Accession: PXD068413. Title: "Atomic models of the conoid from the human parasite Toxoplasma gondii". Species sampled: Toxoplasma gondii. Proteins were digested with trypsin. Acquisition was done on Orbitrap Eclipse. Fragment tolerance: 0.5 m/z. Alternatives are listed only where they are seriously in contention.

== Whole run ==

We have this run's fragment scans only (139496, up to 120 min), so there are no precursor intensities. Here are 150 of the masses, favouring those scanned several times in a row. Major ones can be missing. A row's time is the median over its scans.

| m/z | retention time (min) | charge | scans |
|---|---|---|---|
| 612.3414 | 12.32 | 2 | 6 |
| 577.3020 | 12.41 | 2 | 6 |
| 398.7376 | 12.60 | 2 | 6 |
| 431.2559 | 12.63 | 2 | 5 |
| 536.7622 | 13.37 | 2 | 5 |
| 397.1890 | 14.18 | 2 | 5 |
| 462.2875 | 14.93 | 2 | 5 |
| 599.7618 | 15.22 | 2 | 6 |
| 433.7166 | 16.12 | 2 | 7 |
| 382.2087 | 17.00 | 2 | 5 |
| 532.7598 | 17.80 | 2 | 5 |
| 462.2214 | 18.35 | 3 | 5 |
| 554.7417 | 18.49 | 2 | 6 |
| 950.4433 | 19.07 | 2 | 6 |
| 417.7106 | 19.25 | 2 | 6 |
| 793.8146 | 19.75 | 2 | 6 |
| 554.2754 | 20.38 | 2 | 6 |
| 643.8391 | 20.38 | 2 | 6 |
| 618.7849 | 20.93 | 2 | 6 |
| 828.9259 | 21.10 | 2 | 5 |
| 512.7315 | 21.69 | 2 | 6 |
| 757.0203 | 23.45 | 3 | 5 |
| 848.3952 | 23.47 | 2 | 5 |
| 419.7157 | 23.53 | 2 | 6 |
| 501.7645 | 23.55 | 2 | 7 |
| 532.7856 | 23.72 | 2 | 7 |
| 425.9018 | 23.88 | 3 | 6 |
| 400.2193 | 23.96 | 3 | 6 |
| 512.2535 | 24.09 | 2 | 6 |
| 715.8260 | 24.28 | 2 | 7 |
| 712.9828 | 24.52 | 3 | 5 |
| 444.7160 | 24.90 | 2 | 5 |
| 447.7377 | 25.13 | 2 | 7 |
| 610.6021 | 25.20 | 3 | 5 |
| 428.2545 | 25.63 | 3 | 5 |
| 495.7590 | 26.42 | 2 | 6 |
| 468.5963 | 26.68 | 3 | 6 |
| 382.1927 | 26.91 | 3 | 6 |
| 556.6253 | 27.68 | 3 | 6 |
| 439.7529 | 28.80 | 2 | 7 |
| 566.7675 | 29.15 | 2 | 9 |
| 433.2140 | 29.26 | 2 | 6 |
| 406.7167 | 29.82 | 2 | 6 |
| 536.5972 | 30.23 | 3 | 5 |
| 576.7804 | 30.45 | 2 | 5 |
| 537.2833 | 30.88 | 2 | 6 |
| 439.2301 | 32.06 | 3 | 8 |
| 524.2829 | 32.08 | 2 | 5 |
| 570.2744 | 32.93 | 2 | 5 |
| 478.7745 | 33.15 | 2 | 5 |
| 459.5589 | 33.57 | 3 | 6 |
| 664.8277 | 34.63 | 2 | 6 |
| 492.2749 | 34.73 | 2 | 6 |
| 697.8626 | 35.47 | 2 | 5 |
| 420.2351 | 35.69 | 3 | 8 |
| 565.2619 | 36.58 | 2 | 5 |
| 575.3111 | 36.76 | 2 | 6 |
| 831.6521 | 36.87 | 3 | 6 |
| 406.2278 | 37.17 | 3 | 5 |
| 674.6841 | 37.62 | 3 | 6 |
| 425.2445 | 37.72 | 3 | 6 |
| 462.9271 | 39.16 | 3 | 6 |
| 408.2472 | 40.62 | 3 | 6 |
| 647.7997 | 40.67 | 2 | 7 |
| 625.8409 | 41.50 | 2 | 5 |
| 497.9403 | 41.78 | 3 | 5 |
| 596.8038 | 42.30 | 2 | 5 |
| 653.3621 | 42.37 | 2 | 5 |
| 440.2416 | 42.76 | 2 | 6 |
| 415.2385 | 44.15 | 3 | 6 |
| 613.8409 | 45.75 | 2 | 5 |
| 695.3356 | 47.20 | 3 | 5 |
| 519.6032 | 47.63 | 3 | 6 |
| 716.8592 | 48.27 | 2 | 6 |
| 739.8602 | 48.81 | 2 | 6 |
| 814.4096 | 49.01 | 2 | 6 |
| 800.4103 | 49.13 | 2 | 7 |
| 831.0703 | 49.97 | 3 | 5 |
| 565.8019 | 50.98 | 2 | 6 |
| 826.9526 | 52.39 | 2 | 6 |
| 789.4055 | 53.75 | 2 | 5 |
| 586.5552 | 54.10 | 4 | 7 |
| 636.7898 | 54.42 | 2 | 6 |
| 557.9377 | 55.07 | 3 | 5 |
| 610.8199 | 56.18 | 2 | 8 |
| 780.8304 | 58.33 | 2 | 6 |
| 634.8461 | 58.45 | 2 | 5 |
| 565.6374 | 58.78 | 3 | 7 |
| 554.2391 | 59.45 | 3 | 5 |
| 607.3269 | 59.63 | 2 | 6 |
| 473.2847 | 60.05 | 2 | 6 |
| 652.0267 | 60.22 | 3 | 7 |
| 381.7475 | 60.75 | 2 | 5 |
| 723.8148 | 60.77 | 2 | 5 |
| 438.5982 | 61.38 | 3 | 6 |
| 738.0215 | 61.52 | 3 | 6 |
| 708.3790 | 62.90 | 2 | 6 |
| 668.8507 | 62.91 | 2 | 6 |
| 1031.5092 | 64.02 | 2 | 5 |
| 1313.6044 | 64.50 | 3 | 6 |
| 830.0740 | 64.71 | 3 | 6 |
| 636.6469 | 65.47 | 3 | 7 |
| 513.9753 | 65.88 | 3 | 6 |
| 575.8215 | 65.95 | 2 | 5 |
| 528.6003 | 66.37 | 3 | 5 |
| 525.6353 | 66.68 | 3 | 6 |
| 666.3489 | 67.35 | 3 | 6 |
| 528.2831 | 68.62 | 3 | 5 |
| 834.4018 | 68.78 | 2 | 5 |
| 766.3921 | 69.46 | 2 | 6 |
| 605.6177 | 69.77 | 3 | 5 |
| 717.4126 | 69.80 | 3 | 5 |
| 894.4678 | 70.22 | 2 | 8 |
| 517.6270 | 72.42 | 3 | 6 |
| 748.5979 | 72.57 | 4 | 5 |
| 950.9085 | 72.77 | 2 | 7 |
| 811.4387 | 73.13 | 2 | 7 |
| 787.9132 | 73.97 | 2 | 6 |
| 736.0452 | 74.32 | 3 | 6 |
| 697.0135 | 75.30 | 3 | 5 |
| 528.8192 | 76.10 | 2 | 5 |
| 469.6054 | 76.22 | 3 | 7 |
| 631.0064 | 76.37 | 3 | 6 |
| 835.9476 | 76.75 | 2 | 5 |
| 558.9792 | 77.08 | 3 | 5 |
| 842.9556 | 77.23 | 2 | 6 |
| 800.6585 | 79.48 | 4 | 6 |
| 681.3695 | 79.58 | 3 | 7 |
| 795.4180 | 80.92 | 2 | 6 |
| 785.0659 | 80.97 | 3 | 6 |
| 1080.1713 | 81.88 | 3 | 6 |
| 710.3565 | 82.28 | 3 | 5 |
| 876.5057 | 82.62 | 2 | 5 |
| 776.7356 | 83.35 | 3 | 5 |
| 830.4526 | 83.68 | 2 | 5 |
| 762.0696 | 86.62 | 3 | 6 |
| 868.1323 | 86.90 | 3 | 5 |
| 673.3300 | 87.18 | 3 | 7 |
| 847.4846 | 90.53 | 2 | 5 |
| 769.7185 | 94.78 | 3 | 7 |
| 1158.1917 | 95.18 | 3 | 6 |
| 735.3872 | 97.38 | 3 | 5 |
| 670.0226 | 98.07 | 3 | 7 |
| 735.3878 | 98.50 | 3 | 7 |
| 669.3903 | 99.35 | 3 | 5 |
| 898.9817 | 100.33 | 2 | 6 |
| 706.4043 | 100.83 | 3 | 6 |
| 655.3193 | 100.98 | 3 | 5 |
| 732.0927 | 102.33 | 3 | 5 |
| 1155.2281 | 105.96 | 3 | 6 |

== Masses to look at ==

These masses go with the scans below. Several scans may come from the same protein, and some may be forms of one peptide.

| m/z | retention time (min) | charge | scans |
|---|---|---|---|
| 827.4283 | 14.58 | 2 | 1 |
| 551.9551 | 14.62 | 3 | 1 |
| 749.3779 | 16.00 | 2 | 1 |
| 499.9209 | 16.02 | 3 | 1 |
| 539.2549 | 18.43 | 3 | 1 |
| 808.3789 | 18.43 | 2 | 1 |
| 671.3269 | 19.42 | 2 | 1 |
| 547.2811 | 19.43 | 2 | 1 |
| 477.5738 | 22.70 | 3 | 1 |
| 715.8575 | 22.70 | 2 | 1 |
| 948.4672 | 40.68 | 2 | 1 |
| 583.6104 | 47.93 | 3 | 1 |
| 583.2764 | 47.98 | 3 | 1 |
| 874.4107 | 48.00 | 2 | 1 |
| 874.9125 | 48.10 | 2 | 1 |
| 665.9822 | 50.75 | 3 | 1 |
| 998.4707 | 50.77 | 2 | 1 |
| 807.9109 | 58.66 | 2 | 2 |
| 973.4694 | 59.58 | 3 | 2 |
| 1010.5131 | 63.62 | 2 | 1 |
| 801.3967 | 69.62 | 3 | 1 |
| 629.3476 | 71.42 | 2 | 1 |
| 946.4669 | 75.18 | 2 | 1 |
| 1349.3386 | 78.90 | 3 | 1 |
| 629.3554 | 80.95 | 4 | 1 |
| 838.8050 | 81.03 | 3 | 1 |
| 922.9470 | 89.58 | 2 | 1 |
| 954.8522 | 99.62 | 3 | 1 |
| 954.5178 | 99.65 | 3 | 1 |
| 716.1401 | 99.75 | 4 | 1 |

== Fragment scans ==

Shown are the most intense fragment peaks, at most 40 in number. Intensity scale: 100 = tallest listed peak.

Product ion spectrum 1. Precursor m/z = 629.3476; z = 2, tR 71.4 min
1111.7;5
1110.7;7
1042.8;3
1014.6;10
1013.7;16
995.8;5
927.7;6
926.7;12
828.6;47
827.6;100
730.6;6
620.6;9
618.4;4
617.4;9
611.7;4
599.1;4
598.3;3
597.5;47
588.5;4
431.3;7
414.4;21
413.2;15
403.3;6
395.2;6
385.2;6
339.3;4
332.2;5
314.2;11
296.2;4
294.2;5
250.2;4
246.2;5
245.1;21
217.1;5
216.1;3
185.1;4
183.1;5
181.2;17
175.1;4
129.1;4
Candidate: M[+15.9949]PSVPLSLLER (0.99)
From: Uncharacterized protein (TGRH88_042110, A0A7J6K186)
Fragment ions:
175.1  y1
217.1  a2
245.1  b2
314.2  b3-H2O
332.2  b3
403.3  a4
413.2  b4-H2O
414.4  y7^2
431.3  b4
617.4  y5
618.4  y5 M+1
620.6  precursor-H2O^2
730.6  y6
827.6  y7
828.6  y7 M+1
926.7  y8
927.7  y8 M+1
1013.7  y9
1014.6  y9 M+1
1110.7  y10
1111.7  y10 M+1

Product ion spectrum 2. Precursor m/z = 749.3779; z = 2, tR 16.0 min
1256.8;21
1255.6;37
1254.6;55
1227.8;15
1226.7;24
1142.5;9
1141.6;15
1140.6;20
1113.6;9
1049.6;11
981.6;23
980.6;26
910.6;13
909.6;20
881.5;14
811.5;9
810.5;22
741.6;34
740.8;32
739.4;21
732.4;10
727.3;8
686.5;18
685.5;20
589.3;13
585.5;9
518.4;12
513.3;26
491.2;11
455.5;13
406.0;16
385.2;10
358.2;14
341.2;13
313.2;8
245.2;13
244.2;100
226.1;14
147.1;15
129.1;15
Candidate: RVEQPEAVAC[+57.0215]NPK (0.99)
From: Uncharacterized protein (TGRH88_042110, A0A7J6K186)
Fragment ions:
129.1  a1 or y1-H2O
147.1  y1
226.1  y2-H2O
244.2  y2
341.2  y3-NH3
358.2  y3
385.2  b3
406.0  b7^2
455.5  b8^2
513.3  b4
518.4  y4
589.3  y5
739.4  b6
740.8  precursor-H2O^2
810.5  b7
811.5  b7 M+1
881.5  a8
909.6  b8
910.6  b8 M+1
980.6  b9
1113.6  y10
1140.6  b10
1141.6  b10 M+1
1226.7  a11
1254.6  b11
1255.6  b11 M+1

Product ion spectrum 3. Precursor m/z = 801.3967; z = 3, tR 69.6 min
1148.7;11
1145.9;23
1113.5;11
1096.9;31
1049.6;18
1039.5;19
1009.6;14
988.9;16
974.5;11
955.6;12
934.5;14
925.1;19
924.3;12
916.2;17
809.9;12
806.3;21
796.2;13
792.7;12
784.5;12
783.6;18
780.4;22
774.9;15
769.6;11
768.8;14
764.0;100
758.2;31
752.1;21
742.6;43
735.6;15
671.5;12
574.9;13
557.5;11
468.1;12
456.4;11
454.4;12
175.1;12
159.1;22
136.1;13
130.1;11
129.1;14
Candidate: IPDTQQTGNWLVDKANAM[+15.9949]LDR (0.99)
From: Uncharacterized protein (TGRH88_042110, A0A7J6K186)
Fragment ions:
159.1  immonium W
175.1  y1
468.1  y8^2
574.9  y10^2
764.0  y20^3
806.3  y7
809.9  y14^2
924.3  y16^2
934.5  y8
955.6  b9
988.9  y17^2
1039.5  y18^2
1049.6  y9
1096.9  y19^2
1148.7  y10

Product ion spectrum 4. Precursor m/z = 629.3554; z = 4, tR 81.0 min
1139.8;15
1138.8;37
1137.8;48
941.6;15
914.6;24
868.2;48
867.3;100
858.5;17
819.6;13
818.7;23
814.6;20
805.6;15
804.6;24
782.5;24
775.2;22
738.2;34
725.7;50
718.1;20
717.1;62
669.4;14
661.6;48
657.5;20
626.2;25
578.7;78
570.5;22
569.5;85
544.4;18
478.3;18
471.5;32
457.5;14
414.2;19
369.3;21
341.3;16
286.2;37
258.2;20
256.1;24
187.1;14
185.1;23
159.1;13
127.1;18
Candidate: VWQPSALPSVQALPVHFISGKPR (0.99)
From: Uncharacterized protein (TGRH88_042110, A0A7J6K186)
Fragment ions:
159.1  immonium W
258.2  a2
286.2  b2
414.2  b3
471.5  y8^2
544.4  y5
569.5  y10^2
578.7  y16^3
626.2  y11^2
657.5  y6
661.6  y12^2
669.4  b6
725.7  y13^2
738.2  b14^2
775.2  y14^2
782.5  b7
804.6  y7
805.6  y7 M+1
818.7  y15^2
867.3  y16^2
914.6  y17-H2O^2
941.6  y8
1137.8  y10
1138.8  y10 M+1

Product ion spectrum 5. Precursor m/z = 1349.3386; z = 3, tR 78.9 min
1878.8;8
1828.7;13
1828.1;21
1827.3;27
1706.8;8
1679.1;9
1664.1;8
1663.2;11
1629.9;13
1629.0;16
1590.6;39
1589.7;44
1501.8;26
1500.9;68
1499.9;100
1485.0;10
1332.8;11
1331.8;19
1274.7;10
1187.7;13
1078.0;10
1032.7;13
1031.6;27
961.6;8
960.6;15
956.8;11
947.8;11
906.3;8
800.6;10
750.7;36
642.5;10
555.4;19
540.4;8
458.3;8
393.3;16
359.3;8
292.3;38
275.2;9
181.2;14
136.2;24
Candidate: YQTPGSSFPLSATRPVETSPVTLEPAGSGVAC[+57.0215]SASPVSPR selected as M+1 (0.90)
From: Uncharacterized protein (TGRH88_042110, A0A7J6K186)
Fragment ions:
136.2  immonium Y
275.2  b2-NH3
292.3  b2
359.3  y3
393.3  b3
458.3  y4
555.4  y5
642.5  y6
750.7  y16^2
800.6  y8
960.6  y9
961.6  y9 M+1
1031.6  y10
1032.7  y10 M+1
1187.7  y12
1274.7  y13
1331.8  y14
1332.8  y14 M+1
1499.9  y16
1500.9  y16 M+1
1589.7  y32^2
1629.0  y17
1629.9  y17 M+1
1663.2  y33^2
1706.8  y34^2
1827.3  y37^2
1878.8  b38-H2O^2

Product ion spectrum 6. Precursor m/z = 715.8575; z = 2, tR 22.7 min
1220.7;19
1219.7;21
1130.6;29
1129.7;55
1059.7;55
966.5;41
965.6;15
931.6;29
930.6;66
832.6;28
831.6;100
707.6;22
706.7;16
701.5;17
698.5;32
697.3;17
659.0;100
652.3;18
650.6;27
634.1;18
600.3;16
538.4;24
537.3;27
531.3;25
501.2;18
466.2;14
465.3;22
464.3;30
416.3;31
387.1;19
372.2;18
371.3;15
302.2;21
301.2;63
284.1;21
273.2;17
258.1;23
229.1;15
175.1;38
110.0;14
Candidate: GGPC[+57.0215]EVNSVDLKR (0.99)
From: Uncharacterized protein (TGRH88_042110, A0A7J6K186)
Fragment ions:
175.1  y1
372.2  b4
416.3  y3 or y7^2
501.2  b5
531.3  y4
600.3  b6
659.0  y11^2
697.3  b7-NH3
706.7  precursor-H2O^2
831.6  y7
832.6  y7 M+1
930.6  y8
931.6  y8 M+1
1059.7  y9
1219.7  y10
1220.7  y10 M+1

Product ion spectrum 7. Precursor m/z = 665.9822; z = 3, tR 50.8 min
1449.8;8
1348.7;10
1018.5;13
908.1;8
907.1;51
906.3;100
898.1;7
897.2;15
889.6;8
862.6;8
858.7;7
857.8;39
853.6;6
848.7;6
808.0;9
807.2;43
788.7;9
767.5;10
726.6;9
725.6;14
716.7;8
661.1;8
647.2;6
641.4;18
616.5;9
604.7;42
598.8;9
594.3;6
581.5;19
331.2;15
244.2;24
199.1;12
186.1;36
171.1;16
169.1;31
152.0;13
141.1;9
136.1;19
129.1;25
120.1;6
Candidate: GQPTYTSDKETFYFSPK (0.99)
From: Uncharacterized protein (TGRH88_042110, A0A7J6K186)
Fragment ions:
120.1  immonium F
129.1  y1-H2O
136.1  immonium Y
169.1  b2-NH3
186.1  b2
244.2  y2
331.2  y3
604.7  y15^3 or b11^2
641.4  y5
647.2  y16^3
725.6  y12^2
807.2  y13^2
848.7  y14-H2O^2
857.8  y14^2
889.6  y7
897.2  y15-H2O^2
906.3  y15^2
1018.5  y8
1348.7  y11
1449.8  y12

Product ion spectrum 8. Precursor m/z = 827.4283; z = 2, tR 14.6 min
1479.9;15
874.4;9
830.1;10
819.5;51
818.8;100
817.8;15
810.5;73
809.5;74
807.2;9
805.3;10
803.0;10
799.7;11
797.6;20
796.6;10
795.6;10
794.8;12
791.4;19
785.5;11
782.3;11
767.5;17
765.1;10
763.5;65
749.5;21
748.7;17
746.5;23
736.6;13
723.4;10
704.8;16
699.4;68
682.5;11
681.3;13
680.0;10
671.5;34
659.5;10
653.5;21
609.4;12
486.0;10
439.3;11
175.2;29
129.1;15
Candidate: RVEQPEAVAC[+57.0215]NPKR (0.90)
From: Uncharacterized protein (TGRH88_042110, A0A7J6K186)
Fragment ions:
129.1  a1
175.2  y1
749.5  y13^2
818.8  precursor-H2O^2
1479.9  b13

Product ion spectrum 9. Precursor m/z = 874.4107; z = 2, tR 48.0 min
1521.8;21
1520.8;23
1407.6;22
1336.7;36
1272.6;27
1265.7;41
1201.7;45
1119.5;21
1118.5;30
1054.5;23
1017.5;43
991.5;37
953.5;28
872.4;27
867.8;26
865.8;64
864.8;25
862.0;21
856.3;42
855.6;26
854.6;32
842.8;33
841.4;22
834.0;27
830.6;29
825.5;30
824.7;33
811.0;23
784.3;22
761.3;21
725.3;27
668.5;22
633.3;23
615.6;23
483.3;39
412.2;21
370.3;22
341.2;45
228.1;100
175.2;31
Candidate: VQLAAFTYC[+57.0215]EDM[+15.9949]KR (0.99)
From: Uncharacterized protein (TGRH88_042110, A0A7J6K186)
Fragment ions:
175.2  y1
228.1  b2
341.2  b3
412.2  b4
483.3  b5
633.3  y9^2
761.3  y12^2
854.6  y6
865.8  precursor-H2O^2
1017.5  y7
1054.5  b9
1118.5  y8
1119.5  y8 M+1
1265.7  y9
1336.7  y10
1407.6  y11
1520.8  y12
1521.8  y12 M+1

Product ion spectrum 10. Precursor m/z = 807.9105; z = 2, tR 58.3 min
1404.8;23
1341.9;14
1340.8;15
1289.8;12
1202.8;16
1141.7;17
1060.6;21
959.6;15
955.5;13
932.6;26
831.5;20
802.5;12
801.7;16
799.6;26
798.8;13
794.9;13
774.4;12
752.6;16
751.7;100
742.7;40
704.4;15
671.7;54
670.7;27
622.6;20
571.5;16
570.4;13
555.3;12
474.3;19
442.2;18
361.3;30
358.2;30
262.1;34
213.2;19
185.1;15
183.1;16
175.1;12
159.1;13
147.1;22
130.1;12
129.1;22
Relative to scan 3, this peptide measures about 787.36 Da lighter. Shared peaks include scan 3's b9. Shifted by that mass: that scan's y8 to 147.1 (y1 here), y9 to 262.1 (y2 here), y10 to 361.3 (y3 here).
Candidate: IPDTQQTGNWLVDK (0.99)
From: Uncharacterized protein (TGRH88_042110, A0A7J6K186)
Fragment ions:
147.1  y1
159.1  immonium W
183.1  a2
262.1  y2
361.3  y3
474.3  y4
555.3  b5
742.7  y13-H2O^2
751.7  y13^2
774.4  y6
798.8  precursor-H2O^2
831.5  y7
932.6  y8
955.5  b9
1060.6  y9
1141.7  b10
1289.8  y11
1404.8  y12

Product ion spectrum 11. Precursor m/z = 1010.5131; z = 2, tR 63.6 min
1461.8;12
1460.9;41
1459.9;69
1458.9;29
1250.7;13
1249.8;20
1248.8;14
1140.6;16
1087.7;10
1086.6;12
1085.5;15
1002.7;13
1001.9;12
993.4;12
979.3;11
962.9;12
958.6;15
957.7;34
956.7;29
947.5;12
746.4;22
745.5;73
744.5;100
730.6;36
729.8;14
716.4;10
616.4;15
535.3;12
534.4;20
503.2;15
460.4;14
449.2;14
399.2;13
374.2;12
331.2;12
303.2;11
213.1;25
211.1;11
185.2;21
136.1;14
Candidate: VIEGYPLYEPDPALC[+57.0215]RK (0.99)
From: Uncharacterized protein (TGRH88_042110, A0A7J6K186)
Fragment ions:
136.1  immonium Y
185.2  a2
213.1  b2
303.2  y2
399.2  b4
534.4  a5 or y9-H2O^2
729.8  y12^2
744.5  y6
956.7  y8
1001.9  precursor-H2O^2
1085.5  y9
1086.6  y9 M+1
1248.8  y10
1458.9  y12

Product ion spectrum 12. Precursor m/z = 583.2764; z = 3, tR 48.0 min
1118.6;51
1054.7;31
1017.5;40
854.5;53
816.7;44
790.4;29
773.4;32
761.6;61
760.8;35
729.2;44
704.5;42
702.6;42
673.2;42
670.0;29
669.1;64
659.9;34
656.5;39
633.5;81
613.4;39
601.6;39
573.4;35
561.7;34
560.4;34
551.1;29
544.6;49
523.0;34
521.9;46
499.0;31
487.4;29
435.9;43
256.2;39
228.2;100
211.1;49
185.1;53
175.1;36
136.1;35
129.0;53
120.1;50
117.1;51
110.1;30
Same neutral mass as scan 9, in a different charge state and at about the same time. The peaks in common include scan 9's b2, b9, y1, y6, y7, y8, y9^2 and y12^2.
Candidate: VQLAAFTYC[+57.0215]EDM[+15.9949]KR (0.99)
From: Uncharacterized protein (TGRH88_042110, A0A7J6K186)
Fragment ions:
120.1  immonium F
136.1  immonium Y
175.1  y1
228.2  b2
613.4  b6-NH3
633.5  y9^2
669.1  y10^2
704.5  y11^2
760.8  y12^2
854.5  y6
1017.5  y7
1054.7  b9
1118.6  y8

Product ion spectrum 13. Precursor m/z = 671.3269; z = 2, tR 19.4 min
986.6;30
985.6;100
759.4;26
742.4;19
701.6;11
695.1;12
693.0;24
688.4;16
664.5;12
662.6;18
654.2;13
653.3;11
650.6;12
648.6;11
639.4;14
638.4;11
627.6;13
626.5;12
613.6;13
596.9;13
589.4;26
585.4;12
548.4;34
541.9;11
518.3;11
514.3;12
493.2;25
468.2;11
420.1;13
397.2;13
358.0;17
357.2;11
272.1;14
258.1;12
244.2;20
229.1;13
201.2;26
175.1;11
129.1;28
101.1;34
Compared with scan 2, the neutral mass is about 156.10 Da lighter. Shared peaks include scan 2's y2, y3, y4 and y5. Moved by the same mass: that scan's b3 to 229.1 (b2 here), b4 to 357.2 (b3 here), b7 to 654.2 (b6 here).
Candidate: VEQPEAVAC[+57.0215]NPK (0.99)
From: Uncharacterized protein (TGRH88_042110, A0A7J6K186)
Fragment ions:
129.1  y1-H2O
201.2  a2
229.1  b2
244.2  y2
357.2  b3
358.0  y3
493.2  y9^2
518.3  y4
548.4  y10-H2O^2
589.4  y5
654.2  b6
662.6  precursor-H2O^2
688.4  y6
742.4  y7-NH3
759.4  y7
985.6  y9
986.6  y9 M+1

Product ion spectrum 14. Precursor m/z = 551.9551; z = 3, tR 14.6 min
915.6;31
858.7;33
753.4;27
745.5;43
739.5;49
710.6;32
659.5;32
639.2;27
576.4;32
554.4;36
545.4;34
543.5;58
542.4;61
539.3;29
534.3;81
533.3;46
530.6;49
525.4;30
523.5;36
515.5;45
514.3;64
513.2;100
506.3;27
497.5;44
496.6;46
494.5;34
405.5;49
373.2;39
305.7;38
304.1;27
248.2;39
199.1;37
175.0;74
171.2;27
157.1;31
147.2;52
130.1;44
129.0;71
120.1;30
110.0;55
Compared with scan 2, the neutral mass is about 156.10 Da heavier. Recurring here: scan 2's b4 and b6. Shifted by that mass: that scan's y5 to 745.5 (y6 here).
Candidate: RVEQPEAVAC[+57.0215]NPKR (0.99)
From: Uncharacterized protein (TGRH88_042110, A0A7J6K186)
Fragment ions:
129.0  a1
157.1  y1-H2O
175.0  y1
305.7  b5^2
513.2  b4
739.5  b6
745.5  y6
915.6  y8

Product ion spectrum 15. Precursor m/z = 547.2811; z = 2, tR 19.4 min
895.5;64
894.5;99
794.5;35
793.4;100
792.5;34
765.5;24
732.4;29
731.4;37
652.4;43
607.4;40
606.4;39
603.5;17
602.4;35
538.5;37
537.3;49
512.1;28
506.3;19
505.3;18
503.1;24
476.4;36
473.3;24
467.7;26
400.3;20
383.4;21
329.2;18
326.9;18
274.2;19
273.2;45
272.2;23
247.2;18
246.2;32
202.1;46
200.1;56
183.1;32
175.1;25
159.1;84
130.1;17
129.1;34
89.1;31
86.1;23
Candidate: AAWIDHGAPR (0.99)
From: Uncharacterized protein (TGRH88_042110, A0A7J6K186)
Fragment ions:
86.1  immonium L/I
159.1  immonium W
175.1  y1
272.2  y2
326.9  y6^2
329.2  b3
383.4  y7^2
400.3  y4
476.4  y8^2
512.1  y9^2
537.3  y5
652.4  y6
765.5  y7

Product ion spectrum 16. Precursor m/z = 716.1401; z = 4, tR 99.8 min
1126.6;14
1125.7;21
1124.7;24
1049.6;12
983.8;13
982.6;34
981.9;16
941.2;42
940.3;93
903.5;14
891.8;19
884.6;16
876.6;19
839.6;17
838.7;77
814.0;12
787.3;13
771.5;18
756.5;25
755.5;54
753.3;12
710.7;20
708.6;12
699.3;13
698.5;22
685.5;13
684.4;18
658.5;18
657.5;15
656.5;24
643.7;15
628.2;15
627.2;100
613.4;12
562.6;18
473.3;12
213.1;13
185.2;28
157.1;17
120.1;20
Candidate: LVQAPFDLVPPAFGSVVPSGQAAFYRK (0.90)
From: Uncharacterized protein (TGRH88_042110, A0A7J6K186)
Fragment ions:
120.1  immonium F
185.2  a2
213.1  b2
613.4  y4
627.2  y18^3
656.5  b6
684.4  y5
698.5  b13^2
755.5  y6
756.5  y6 M+1
771.5  b7
884.6  b8
891.8  y17^2
940.3  y18^2 or y8
1124.7  y10

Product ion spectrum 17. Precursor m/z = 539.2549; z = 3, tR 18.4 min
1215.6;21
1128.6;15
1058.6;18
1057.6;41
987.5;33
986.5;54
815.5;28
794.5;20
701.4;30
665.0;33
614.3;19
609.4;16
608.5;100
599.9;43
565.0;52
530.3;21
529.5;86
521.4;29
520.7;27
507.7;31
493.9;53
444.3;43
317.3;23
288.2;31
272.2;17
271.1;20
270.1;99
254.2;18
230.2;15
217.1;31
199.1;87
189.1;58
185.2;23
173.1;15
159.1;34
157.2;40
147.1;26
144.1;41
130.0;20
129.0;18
Candidate: DTAISAAGNNSC[+57.0215]HGIK (0.99)
From: Uncharacterized protein (TGRH88_042110, A0A7J6K186)
Fragment ions:
147.1  y1
159.1  y3^2
189.1  a2
199.1  b2-H2O
217.1  b2
270.1  b3-H2O
288.2  b3
317.3  y3
493.9  y9^2
529.5  y10^2
565.0  y11^2
608.5  y12^2
614.3  y5
665.0  y13^2
701.4  y6
815.5  y7
986.5  y9
987.5  y9 M+1
1057.6  y10
1058.6  y10 M+1
1128.6  y11
1215.6  y12

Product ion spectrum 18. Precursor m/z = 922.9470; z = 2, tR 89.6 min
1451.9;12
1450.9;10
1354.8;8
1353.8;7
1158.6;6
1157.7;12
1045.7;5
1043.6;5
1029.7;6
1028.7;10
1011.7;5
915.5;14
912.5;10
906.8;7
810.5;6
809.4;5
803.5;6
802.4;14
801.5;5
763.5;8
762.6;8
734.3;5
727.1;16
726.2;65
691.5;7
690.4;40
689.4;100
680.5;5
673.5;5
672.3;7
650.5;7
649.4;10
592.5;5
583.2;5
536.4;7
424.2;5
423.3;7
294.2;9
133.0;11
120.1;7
Candidate: SFC[+57.0215]PPVELLIPPC[+57.0215]C[+57.0215]R (0.99)
From: Uncharacterized protein (TGRH88_042110, A0A7J6K186)
Fragment ions:
120.1  immonium F
672.3  y5-NH3
689.4  y5
690.4  y5 M+1
726.2  y12^2
802.4  y6
803.5  y6 M+1
912.5  b8-H2O
915.5  y7
1011.7  y8-NH3
1028.7  y8
1029.7  y8 M+1
1043.6  b9
1157.7  y9
1158.6  y9 M+1
1353.8  y11
1450.9  y12

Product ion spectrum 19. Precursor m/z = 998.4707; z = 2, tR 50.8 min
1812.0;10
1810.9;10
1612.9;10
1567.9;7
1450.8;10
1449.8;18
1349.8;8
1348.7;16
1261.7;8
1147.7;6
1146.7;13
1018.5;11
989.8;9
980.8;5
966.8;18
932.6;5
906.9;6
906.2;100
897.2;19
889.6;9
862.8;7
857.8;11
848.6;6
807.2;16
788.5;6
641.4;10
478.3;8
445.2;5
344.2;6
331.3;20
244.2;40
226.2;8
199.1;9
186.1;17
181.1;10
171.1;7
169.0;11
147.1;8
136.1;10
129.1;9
The same neutral mass as scan 7, at another charge and at about the same time. Recurring here: that scan's y5, y7, y8, y11, y12, y13^2, y14^2 and y15^2.
Candidate: GQPTYTSDKETFYFSPK (0.99)
From: Uncharacterized protein (TGRH88_042110, A0A7J6K186)
Fragment ions:
129.1  y1-H2O
136.1  immonium Y
147.1  y1
169.0  b2-NH3
186.1  b2
226.2  y2-H2O
244.2  y2
331.3  y3
478.3  y4
641.4  y5
788.5  y6
807.2  y13^2
848.6  y14-H2O^2
857.8  y14^2
889.6  y7
897.2  y15-H2O^2
906.2  y15^2
989.8  precursor-H2O^2
1018.5  y8
1146.7  y9
1147.7  y9 M+1
1261.7  y10
1348.7  y11
1349.8  y11 M+1
1449.8  y12
1450.8  y12 M+1
1612.9  y13
1810.9  y15
1812.0  y15 M+1

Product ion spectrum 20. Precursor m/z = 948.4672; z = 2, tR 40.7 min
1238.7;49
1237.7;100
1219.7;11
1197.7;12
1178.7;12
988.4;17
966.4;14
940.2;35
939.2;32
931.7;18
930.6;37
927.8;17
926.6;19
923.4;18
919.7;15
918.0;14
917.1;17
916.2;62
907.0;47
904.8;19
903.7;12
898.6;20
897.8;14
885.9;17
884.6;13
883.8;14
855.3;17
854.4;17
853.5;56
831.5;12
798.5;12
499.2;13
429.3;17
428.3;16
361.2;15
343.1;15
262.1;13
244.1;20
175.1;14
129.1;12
Candidate: C[+57.0215]TVQGLPSSLPAGETGHGK (0.90)
From: Uncharacterized protein (TGRH88_042110, A0A7J6K186)
Fragment ions:
129.1  y1-H2O
244.1  b2-H2O
262.1  b2
343.1  b3-H2O
361.2  b3
499.2  y5
853.5  y9
854.4  y9 M+1
930.6  b9
931.7  b9 M+1
939.2  precursor-H2O^2
966.4  y10
1219.7  y13-H2O
1237.7  y13
1238.7  y13 M+1

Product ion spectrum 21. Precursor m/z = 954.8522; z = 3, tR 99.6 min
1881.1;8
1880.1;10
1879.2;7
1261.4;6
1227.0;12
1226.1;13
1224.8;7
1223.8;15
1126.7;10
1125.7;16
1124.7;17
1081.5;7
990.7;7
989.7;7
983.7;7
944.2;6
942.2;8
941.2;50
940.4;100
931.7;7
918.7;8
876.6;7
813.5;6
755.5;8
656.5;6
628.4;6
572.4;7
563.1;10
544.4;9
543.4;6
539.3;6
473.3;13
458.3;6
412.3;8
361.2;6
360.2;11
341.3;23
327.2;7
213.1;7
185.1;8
Candidate: LVQAPFDLVPPAFGSVVPSGQAAFYRK selected as M+1 (0.85)
From: Uncharacterized protein (TGRH88_042110, A0A7J6K186)
Fragment ions:
185.1  a2
213.1  b2
341.3  b3
412.3  b4
563.1  y10^2
628.4  a6
656.5  b6
755.5  y6
940.4  y18^2 or y8
983.7  b9
989.7  y19^2
1124.7  y10
1125.7  y10 M+1
1223.8  y11
1224.8  y11 M+1
1226.1  y23^2
1261.4  y24^2
1879.2  y18
1880.1  y18 M+1

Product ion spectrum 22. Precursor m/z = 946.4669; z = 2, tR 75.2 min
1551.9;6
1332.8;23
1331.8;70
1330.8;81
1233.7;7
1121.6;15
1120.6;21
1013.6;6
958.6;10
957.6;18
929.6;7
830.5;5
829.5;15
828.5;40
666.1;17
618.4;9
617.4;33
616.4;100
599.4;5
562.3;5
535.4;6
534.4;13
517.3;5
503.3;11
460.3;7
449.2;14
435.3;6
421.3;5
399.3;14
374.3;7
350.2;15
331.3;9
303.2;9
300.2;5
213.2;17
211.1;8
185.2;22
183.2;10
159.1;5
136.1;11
Compared with scan 11, the neutral mass is about 128.09 Da lighter. Recurring here: scan 11's b2 and b4. Shifted by that mass: that scan's y6 to 616.4 (y5 here), y8 to 828.5 (y7 here), y9 to 957.6 (y8 here), y10 to 1120.6 (y9 here), y12 to 1330.8 (y11 here).
Candidate: VIEGYPLYEPDPALC[+57.0215]R (0.99)
From: Uncharacterized protein (TGRH88_042110, A0A7J6K186)
Fragment ions:
136.1  immonium Y
185.2  a2
213.2  b2
399.3  b4
534.4  a5
562.3  b5
599.4  y5-NH3
616.4  y5
617.4  y5 M+1
666.1  y11^2
828.5  y7
829.5  y7 M+1
957.6  y8
958.6  y8 M+1
1120.6  y9
1121.6  y9 M+1
1233.7  y10
1330.8  y11
1331.8  y11 M+1

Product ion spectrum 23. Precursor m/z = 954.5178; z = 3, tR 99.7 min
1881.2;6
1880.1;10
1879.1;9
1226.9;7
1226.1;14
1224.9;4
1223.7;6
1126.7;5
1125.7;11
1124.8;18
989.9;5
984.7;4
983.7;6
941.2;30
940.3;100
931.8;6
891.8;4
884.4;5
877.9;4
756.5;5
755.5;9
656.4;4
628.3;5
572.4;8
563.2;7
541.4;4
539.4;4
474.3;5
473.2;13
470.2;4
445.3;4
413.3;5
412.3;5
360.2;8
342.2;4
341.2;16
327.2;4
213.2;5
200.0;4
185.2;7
Same neutral mass as scan 16, at another charge and at about the same time. Recurring here: scan 16's b2, b6, b8, y6, y10 and y17^2.
Candidate: LVQAPFDLVPPAFGSVVPSGQAAFYRK (0.90)
From: Uncharacterized protein (TGRH88_042110, A0A7J6K186)
Fragment ions:
185.2  a2
213.2  b2
341.2  b3
412.3  b4
656.4  b6
755.5  y6
756.5  y6 M+1
884.4  b8
891.8  y17^2
940.3  y18^2
983.7  b9
984.7  b9 M+1
1124.8  y10
1125.7  y10 M+1
1223.7  y11
1224.9  y11 M+1
1226.1  y23^2
1879.1  y18
1880.1  y18 M+1

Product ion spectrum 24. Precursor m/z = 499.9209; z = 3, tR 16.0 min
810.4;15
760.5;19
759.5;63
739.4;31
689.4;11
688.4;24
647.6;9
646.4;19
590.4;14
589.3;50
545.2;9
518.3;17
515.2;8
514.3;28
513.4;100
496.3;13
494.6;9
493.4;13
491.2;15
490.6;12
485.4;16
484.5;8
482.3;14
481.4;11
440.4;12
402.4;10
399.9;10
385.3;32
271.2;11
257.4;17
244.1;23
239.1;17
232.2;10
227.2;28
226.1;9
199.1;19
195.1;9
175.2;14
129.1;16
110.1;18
The same neutral mass as scan 2, in a different charge state and at about the same time. Recurring here: that scan's b3, b4, b6, b7, y2, y4 and y5.
Candidate: RVEQPEAVAC[+57.0215]NPK (0.99)
From: Uncharacterized protein (TGRH88_042110, A0A7J6K186)
Fragment ions:
227.2  y2-NH3
244.1  y2
257.4  b4^2
385.3  b3
484.5  y9-H2O^2
493.4  y9^2
496.3  b4-NH3
513.4  b4
514.3  b4 M+1
518.3  y4
589.3  y5
590.4  y5 M+1
688.4  y6
689.4  y6 M+1
739.4  b6
759.5  y7
760.5  y7 M+1
810.4  b7

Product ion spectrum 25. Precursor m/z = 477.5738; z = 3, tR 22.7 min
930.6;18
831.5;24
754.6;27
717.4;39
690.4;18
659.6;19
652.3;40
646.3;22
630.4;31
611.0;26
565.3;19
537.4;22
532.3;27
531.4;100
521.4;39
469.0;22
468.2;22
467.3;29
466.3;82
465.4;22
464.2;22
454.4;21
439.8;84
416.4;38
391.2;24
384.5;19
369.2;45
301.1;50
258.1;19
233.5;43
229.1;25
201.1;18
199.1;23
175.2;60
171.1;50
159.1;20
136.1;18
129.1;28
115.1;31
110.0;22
Same neutral mass as scan 6, in a different charge state and at about the same time. Recurring here: that scan's y1, y4, y7 and y8.
Candidate: GGPC[+57.0215]EVNSVDLKR (0.99)
From: Uncharacterized protein (TGRH88_042110, A0A7J6K186)
Fragment ions:
115.1  b2
175.2  y1
301.1  b6^2
416.4  y3 or y7^2
439.8  y11^3
531.4  y4
532.3  y4 M+1
630.4  y5
717.4  y6
831.5  y7
930.6  y8

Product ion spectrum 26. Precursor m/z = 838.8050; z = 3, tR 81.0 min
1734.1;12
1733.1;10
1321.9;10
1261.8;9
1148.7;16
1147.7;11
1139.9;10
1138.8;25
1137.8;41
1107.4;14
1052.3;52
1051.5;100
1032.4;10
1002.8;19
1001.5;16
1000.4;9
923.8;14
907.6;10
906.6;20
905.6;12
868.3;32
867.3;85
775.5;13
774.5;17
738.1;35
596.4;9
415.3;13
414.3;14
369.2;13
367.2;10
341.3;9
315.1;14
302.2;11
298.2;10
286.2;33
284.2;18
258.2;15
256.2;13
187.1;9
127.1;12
Same neutral mass as scan 4, in a different charge state and at about the same time. Shared peaks include scan 4's b2, b3, b14^2, y10 and y16^2.
Candidate: VWQPSALPSVQALPVHFISGKPR (0.90)
From: Uncharacterized protein (TGRH88_042110, A0A7J6K186)
Fragment ions:
256.2  b4^2
258.2  a2
286.2  b2
414.3  b3
738.1  b14^2
867.3  y16^2
923.8  y17^2
1002.8  y19^2
1051.5  y20^2
1137.8  y10
1138.8  y10 M+1
1321.9  y12
1733.1  y16
1734.1  y16 M+1

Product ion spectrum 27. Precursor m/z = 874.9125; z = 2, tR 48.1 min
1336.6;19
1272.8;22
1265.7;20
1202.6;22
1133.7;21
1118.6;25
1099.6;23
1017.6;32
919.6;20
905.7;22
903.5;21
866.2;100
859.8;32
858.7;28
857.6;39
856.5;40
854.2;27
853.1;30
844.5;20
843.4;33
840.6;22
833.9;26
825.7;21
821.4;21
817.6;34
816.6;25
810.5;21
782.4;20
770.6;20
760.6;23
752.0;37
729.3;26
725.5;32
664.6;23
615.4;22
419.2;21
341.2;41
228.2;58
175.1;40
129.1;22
Candidate: VQLAAFTYC[+57.0215]EDM[+15.9949]KR selected as M+1 (0.99)
From: Uncharacterized protein (TGRH88_042110, A0A7J6K186)
Fragment ions:
175.1  y1
228.2  b2
341.2  b3
752.0  y12-H2O^2
1017.6  y7
1118.6  y8
1265.7  y9
1336.6  y10

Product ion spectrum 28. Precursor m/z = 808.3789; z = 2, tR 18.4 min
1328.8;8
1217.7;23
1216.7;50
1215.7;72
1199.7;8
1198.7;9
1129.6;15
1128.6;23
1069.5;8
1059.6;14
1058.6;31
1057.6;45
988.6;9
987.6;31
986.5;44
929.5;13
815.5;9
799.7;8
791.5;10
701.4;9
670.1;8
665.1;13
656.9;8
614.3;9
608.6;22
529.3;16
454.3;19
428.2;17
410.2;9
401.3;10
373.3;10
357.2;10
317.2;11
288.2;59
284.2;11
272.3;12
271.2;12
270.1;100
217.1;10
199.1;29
Same neutral mass as scan 17, in a different charge state and at about the same time. Shared peaks include scan 17's y7, y9, y10, y10^2, y11, y12, y12^2 and y13^2.
Candidate: DTAISAAGNNSC[+57.0215]HGIK (0.99)
From: Uncharacterized protein (TGRH88_042110, A0A7J6K186)
Fragment ions:
199.1  b2-H2O
217.1  b2
270.1  b3-H2O
288.2  b3
317.2  y3
373.3  a4
401.3  b4
454.3  y4
529.3  y10^2
608.6  y12^2
614.3  y5
665.1  y13^2
701.4  y6
799.7  precursor-H2O^2
815.5  y7
929.5  y8
986.5  y9
987.6  y9 M+1
1057.6  y10
1058.6  y10 M+1
1128.6  y11
1129.6  y11 M+1
1198.7  y12-NH3
1215.7  y12
1216.7  y12 M+1
1328.8  y13

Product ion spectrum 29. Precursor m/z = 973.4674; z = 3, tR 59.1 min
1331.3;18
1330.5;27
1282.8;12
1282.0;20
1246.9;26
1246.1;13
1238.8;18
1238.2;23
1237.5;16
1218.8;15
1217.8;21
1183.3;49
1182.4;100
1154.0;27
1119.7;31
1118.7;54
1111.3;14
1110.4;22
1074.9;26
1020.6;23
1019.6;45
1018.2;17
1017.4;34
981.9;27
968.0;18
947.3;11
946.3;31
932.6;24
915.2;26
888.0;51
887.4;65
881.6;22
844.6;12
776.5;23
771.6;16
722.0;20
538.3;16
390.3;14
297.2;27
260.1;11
Candidate: TGTPAQGSADAAGFSSASHVVSGVSVAEGGTR (0.99)
From: Uncharacterized protein (TGRH88_042110, A0A7J6K186)
Fragment ions:
260.1  b3
390.3  y4
538.3  b6-H2O
776.5  y8
887.4  y29^3
932.6  y10
946.3  y20^2
968.0  precursor-H2O^3
981.9  y21^2
1017.4  y22^2
1019.6  y11
1020.6  y11 M+1
1074.9  y23^2
1110.4  y24^2
1118.7  y12
1119.7  y12 M+1
1154.0  y25^2
1182.4  y26^2
1217.8  y13
1218.8  y13 M+1
1246.1  y27^2
1282.0  y28^2
1330.5  y29^2

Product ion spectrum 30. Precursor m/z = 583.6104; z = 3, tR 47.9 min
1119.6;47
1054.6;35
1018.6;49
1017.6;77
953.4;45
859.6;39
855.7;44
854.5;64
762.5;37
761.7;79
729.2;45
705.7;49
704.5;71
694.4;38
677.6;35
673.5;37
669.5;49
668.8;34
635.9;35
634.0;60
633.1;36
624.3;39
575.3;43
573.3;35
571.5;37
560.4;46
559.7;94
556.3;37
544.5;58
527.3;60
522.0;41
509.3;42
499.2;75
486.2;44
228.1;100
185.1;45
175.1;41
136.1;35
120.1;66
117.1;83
Candidate: VQLAAFTYC[+57.0215]EDM[+15.9949]KR selected as M+1 (0.99)
From: Uncharacterized protein (TGRH88_042110, A0A7J6K186)
Fragment ions:
120.1  immonium F
136.1  immonium Y
175.1  y1
228.1  b2
509.3  y7^2
559.7  y8^2
668.8  y10^2
694.4  y5
704.5  y11^2
854.5  y6
1017.6  y7
1018.6  y7 M+1
1054.6  b9

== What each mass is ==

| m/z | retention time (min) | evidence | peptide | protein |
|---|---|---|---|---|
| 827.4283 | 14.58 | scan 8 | RVEQPEAVAC[+57.0215]NPKR | Uncharacterized protein (A0A7J6K186) |
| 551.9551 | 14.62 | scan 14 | RVEQPEAVAC[+57.0215]NPKR | Uncharacterized protein (A0A7J6K186) |
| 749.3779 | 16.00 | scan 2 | RVEQPEAVAC[+57.0215]NPK | Uncharacterized protein (A0A7J6K186) |
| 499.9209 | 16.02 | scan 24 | RVEQPEAVAC[+57.0215]NPK | Uncharacterized protein (A0A7J6K186) |
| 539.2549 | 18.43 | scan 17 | DTAISAAGNNSC[+57.0215]HGIK | Uncharacterized protein (A0A7J6K186) |
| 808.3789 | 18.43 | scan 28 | DTAISAAGNNSC[+57.0215]HGIK | Uncharacterized protein (A0A7J6K186) |
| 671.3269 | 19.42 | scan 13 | VEQPEAVAC[+57.0215]NPK | Uncharacterized protein (A0A7J6K186) |
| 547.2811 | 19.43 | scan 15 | AAWIDHGAPR | Uncharacterized protein (A0A7J6K186) |
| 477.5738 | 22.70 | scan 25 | GGPC[+57.0215]EVNSVDLKR | Uncharacterized protein (A0A7J6K186) |
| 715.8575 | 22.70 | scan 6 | GGPC[+57.0215]EVNSVDLKR | Uncharacterized protein (A0A7J6K186) |
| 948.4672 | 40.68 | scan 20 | C[+57.0215]TVQGLPSSLPAGETGHGK | Uncharacterized protein (A0A7J6K186) |
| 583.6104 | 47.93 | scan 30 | VQLAAFTYC[+57.0215]EDM[+15.9949]KR selected as M+1 | Uncharacterized protein (A0A7J6K186) |
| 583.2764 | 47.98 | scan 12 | VQLAAFTYC[+57.0215]EDM[+15.9949]KR | Uncharacterized protein (A0A7J6K186) |
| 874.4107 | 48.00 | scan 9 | VQLAAFTYC[+57.0215]EDM[+15.9949]KR | Uncharacterized protein (A0A7J6K186) |
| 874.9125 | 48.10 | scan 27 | VQLAAFTYC[+57.0215]EDM[+15.9949]KR selected as M+1 | Uncharacterized protein (A0A7J6K186) |
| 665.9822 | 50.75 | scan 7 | GQPTYTSDKETFYFSPK | Uncharacterized protein (A0A7J6K186) |
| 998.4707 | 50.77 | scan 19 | GQPTYTSDKETFYFSPK | Uncharacterized protein (A0A7J6K186) |
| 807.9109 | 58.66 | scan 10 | IPDTQQTGNWLVDK | Uncharacterized protein (A0A7J6K186) |
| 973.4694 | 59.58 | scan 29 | TGTPAQGSADAAGFSSASHVVSGVSVAEGGTR | Uncharacterized protein (A0A7J6K186) |
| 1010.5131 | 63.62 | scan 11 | VIEGYPLYEPDPALC[+57.0215]RK | Uncharacterized protein (A0A7J6K186) |
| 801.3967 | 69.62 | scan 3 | IPDTQQTGNWLVDKANAM[+15.9949]LDR | Uncharacterized protein (A0A7J6K186) |
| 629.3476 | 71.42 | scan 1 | M[+15.9949]PSVPLSLLER | Uncharacterized protein (A0A7J6K186) |
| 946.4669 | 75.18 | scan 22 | VIEGYPLYEPDPALC[+57.0215]R | Uncharacterized protein (A0A7J6K186) |
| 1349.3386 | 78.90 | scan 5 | YQTPGSSFPLSATRPVETSPVTLEPAGSGVAC[+57.0215]SASPVSPR selected as M+1 | Uncharacterized protein (A0A7J6K186) |
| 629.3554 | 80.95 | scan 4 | VWQPSALPSVQALPVHFISGKPR | Uncharacterized protein (A0A7J6K186) |
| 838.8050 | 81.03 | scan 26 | VWQPSALPSVQALPVHFISGKPR | Uncharacterized protein (A0A7J6K186) |
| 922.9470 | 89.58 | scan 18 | SFC[+57.0215]PPVELLIPPC[+57.0215]C[+57.0215]R | Uncharacterized protein (A0A7J6K186) |
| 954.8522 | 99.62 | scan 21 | LVQAPFDLVPPAFGSVVPSGQAAFYRK selected as M+1 | Uncharacterized protein (A0A7J6K186) |
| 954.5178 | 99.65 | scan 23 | LVQAPFDLVPPAFGSVVPSGQAAFYRK | Uncharacterized protein (A0A7J6K186) |
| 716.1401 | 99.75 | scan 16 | LVQAPFDLVPPAFGSVVPSGQAAFYRK | Uncharacterized protein (A0A7J6K186) |

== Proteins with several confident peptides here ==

- Scans 1, 2, 3, 4, 5, 6, 7, 8, 9, 10, 11, 12, 13, 14, 15, 16, 17, 18, 19, 20, 21, 22, 23, 24, 25, 26, 27, 28, 29 and 30: 19 peptides of Uncharacterized protein (TGRH88_042110, A0A7J6K186). These scans cover residues 17-48, 88-143, 164-186, 191-207, 222-240, 260-270, 303-315, 320-360, 471-487, 525-545, 561-575 and 691-714 of its 720 residues.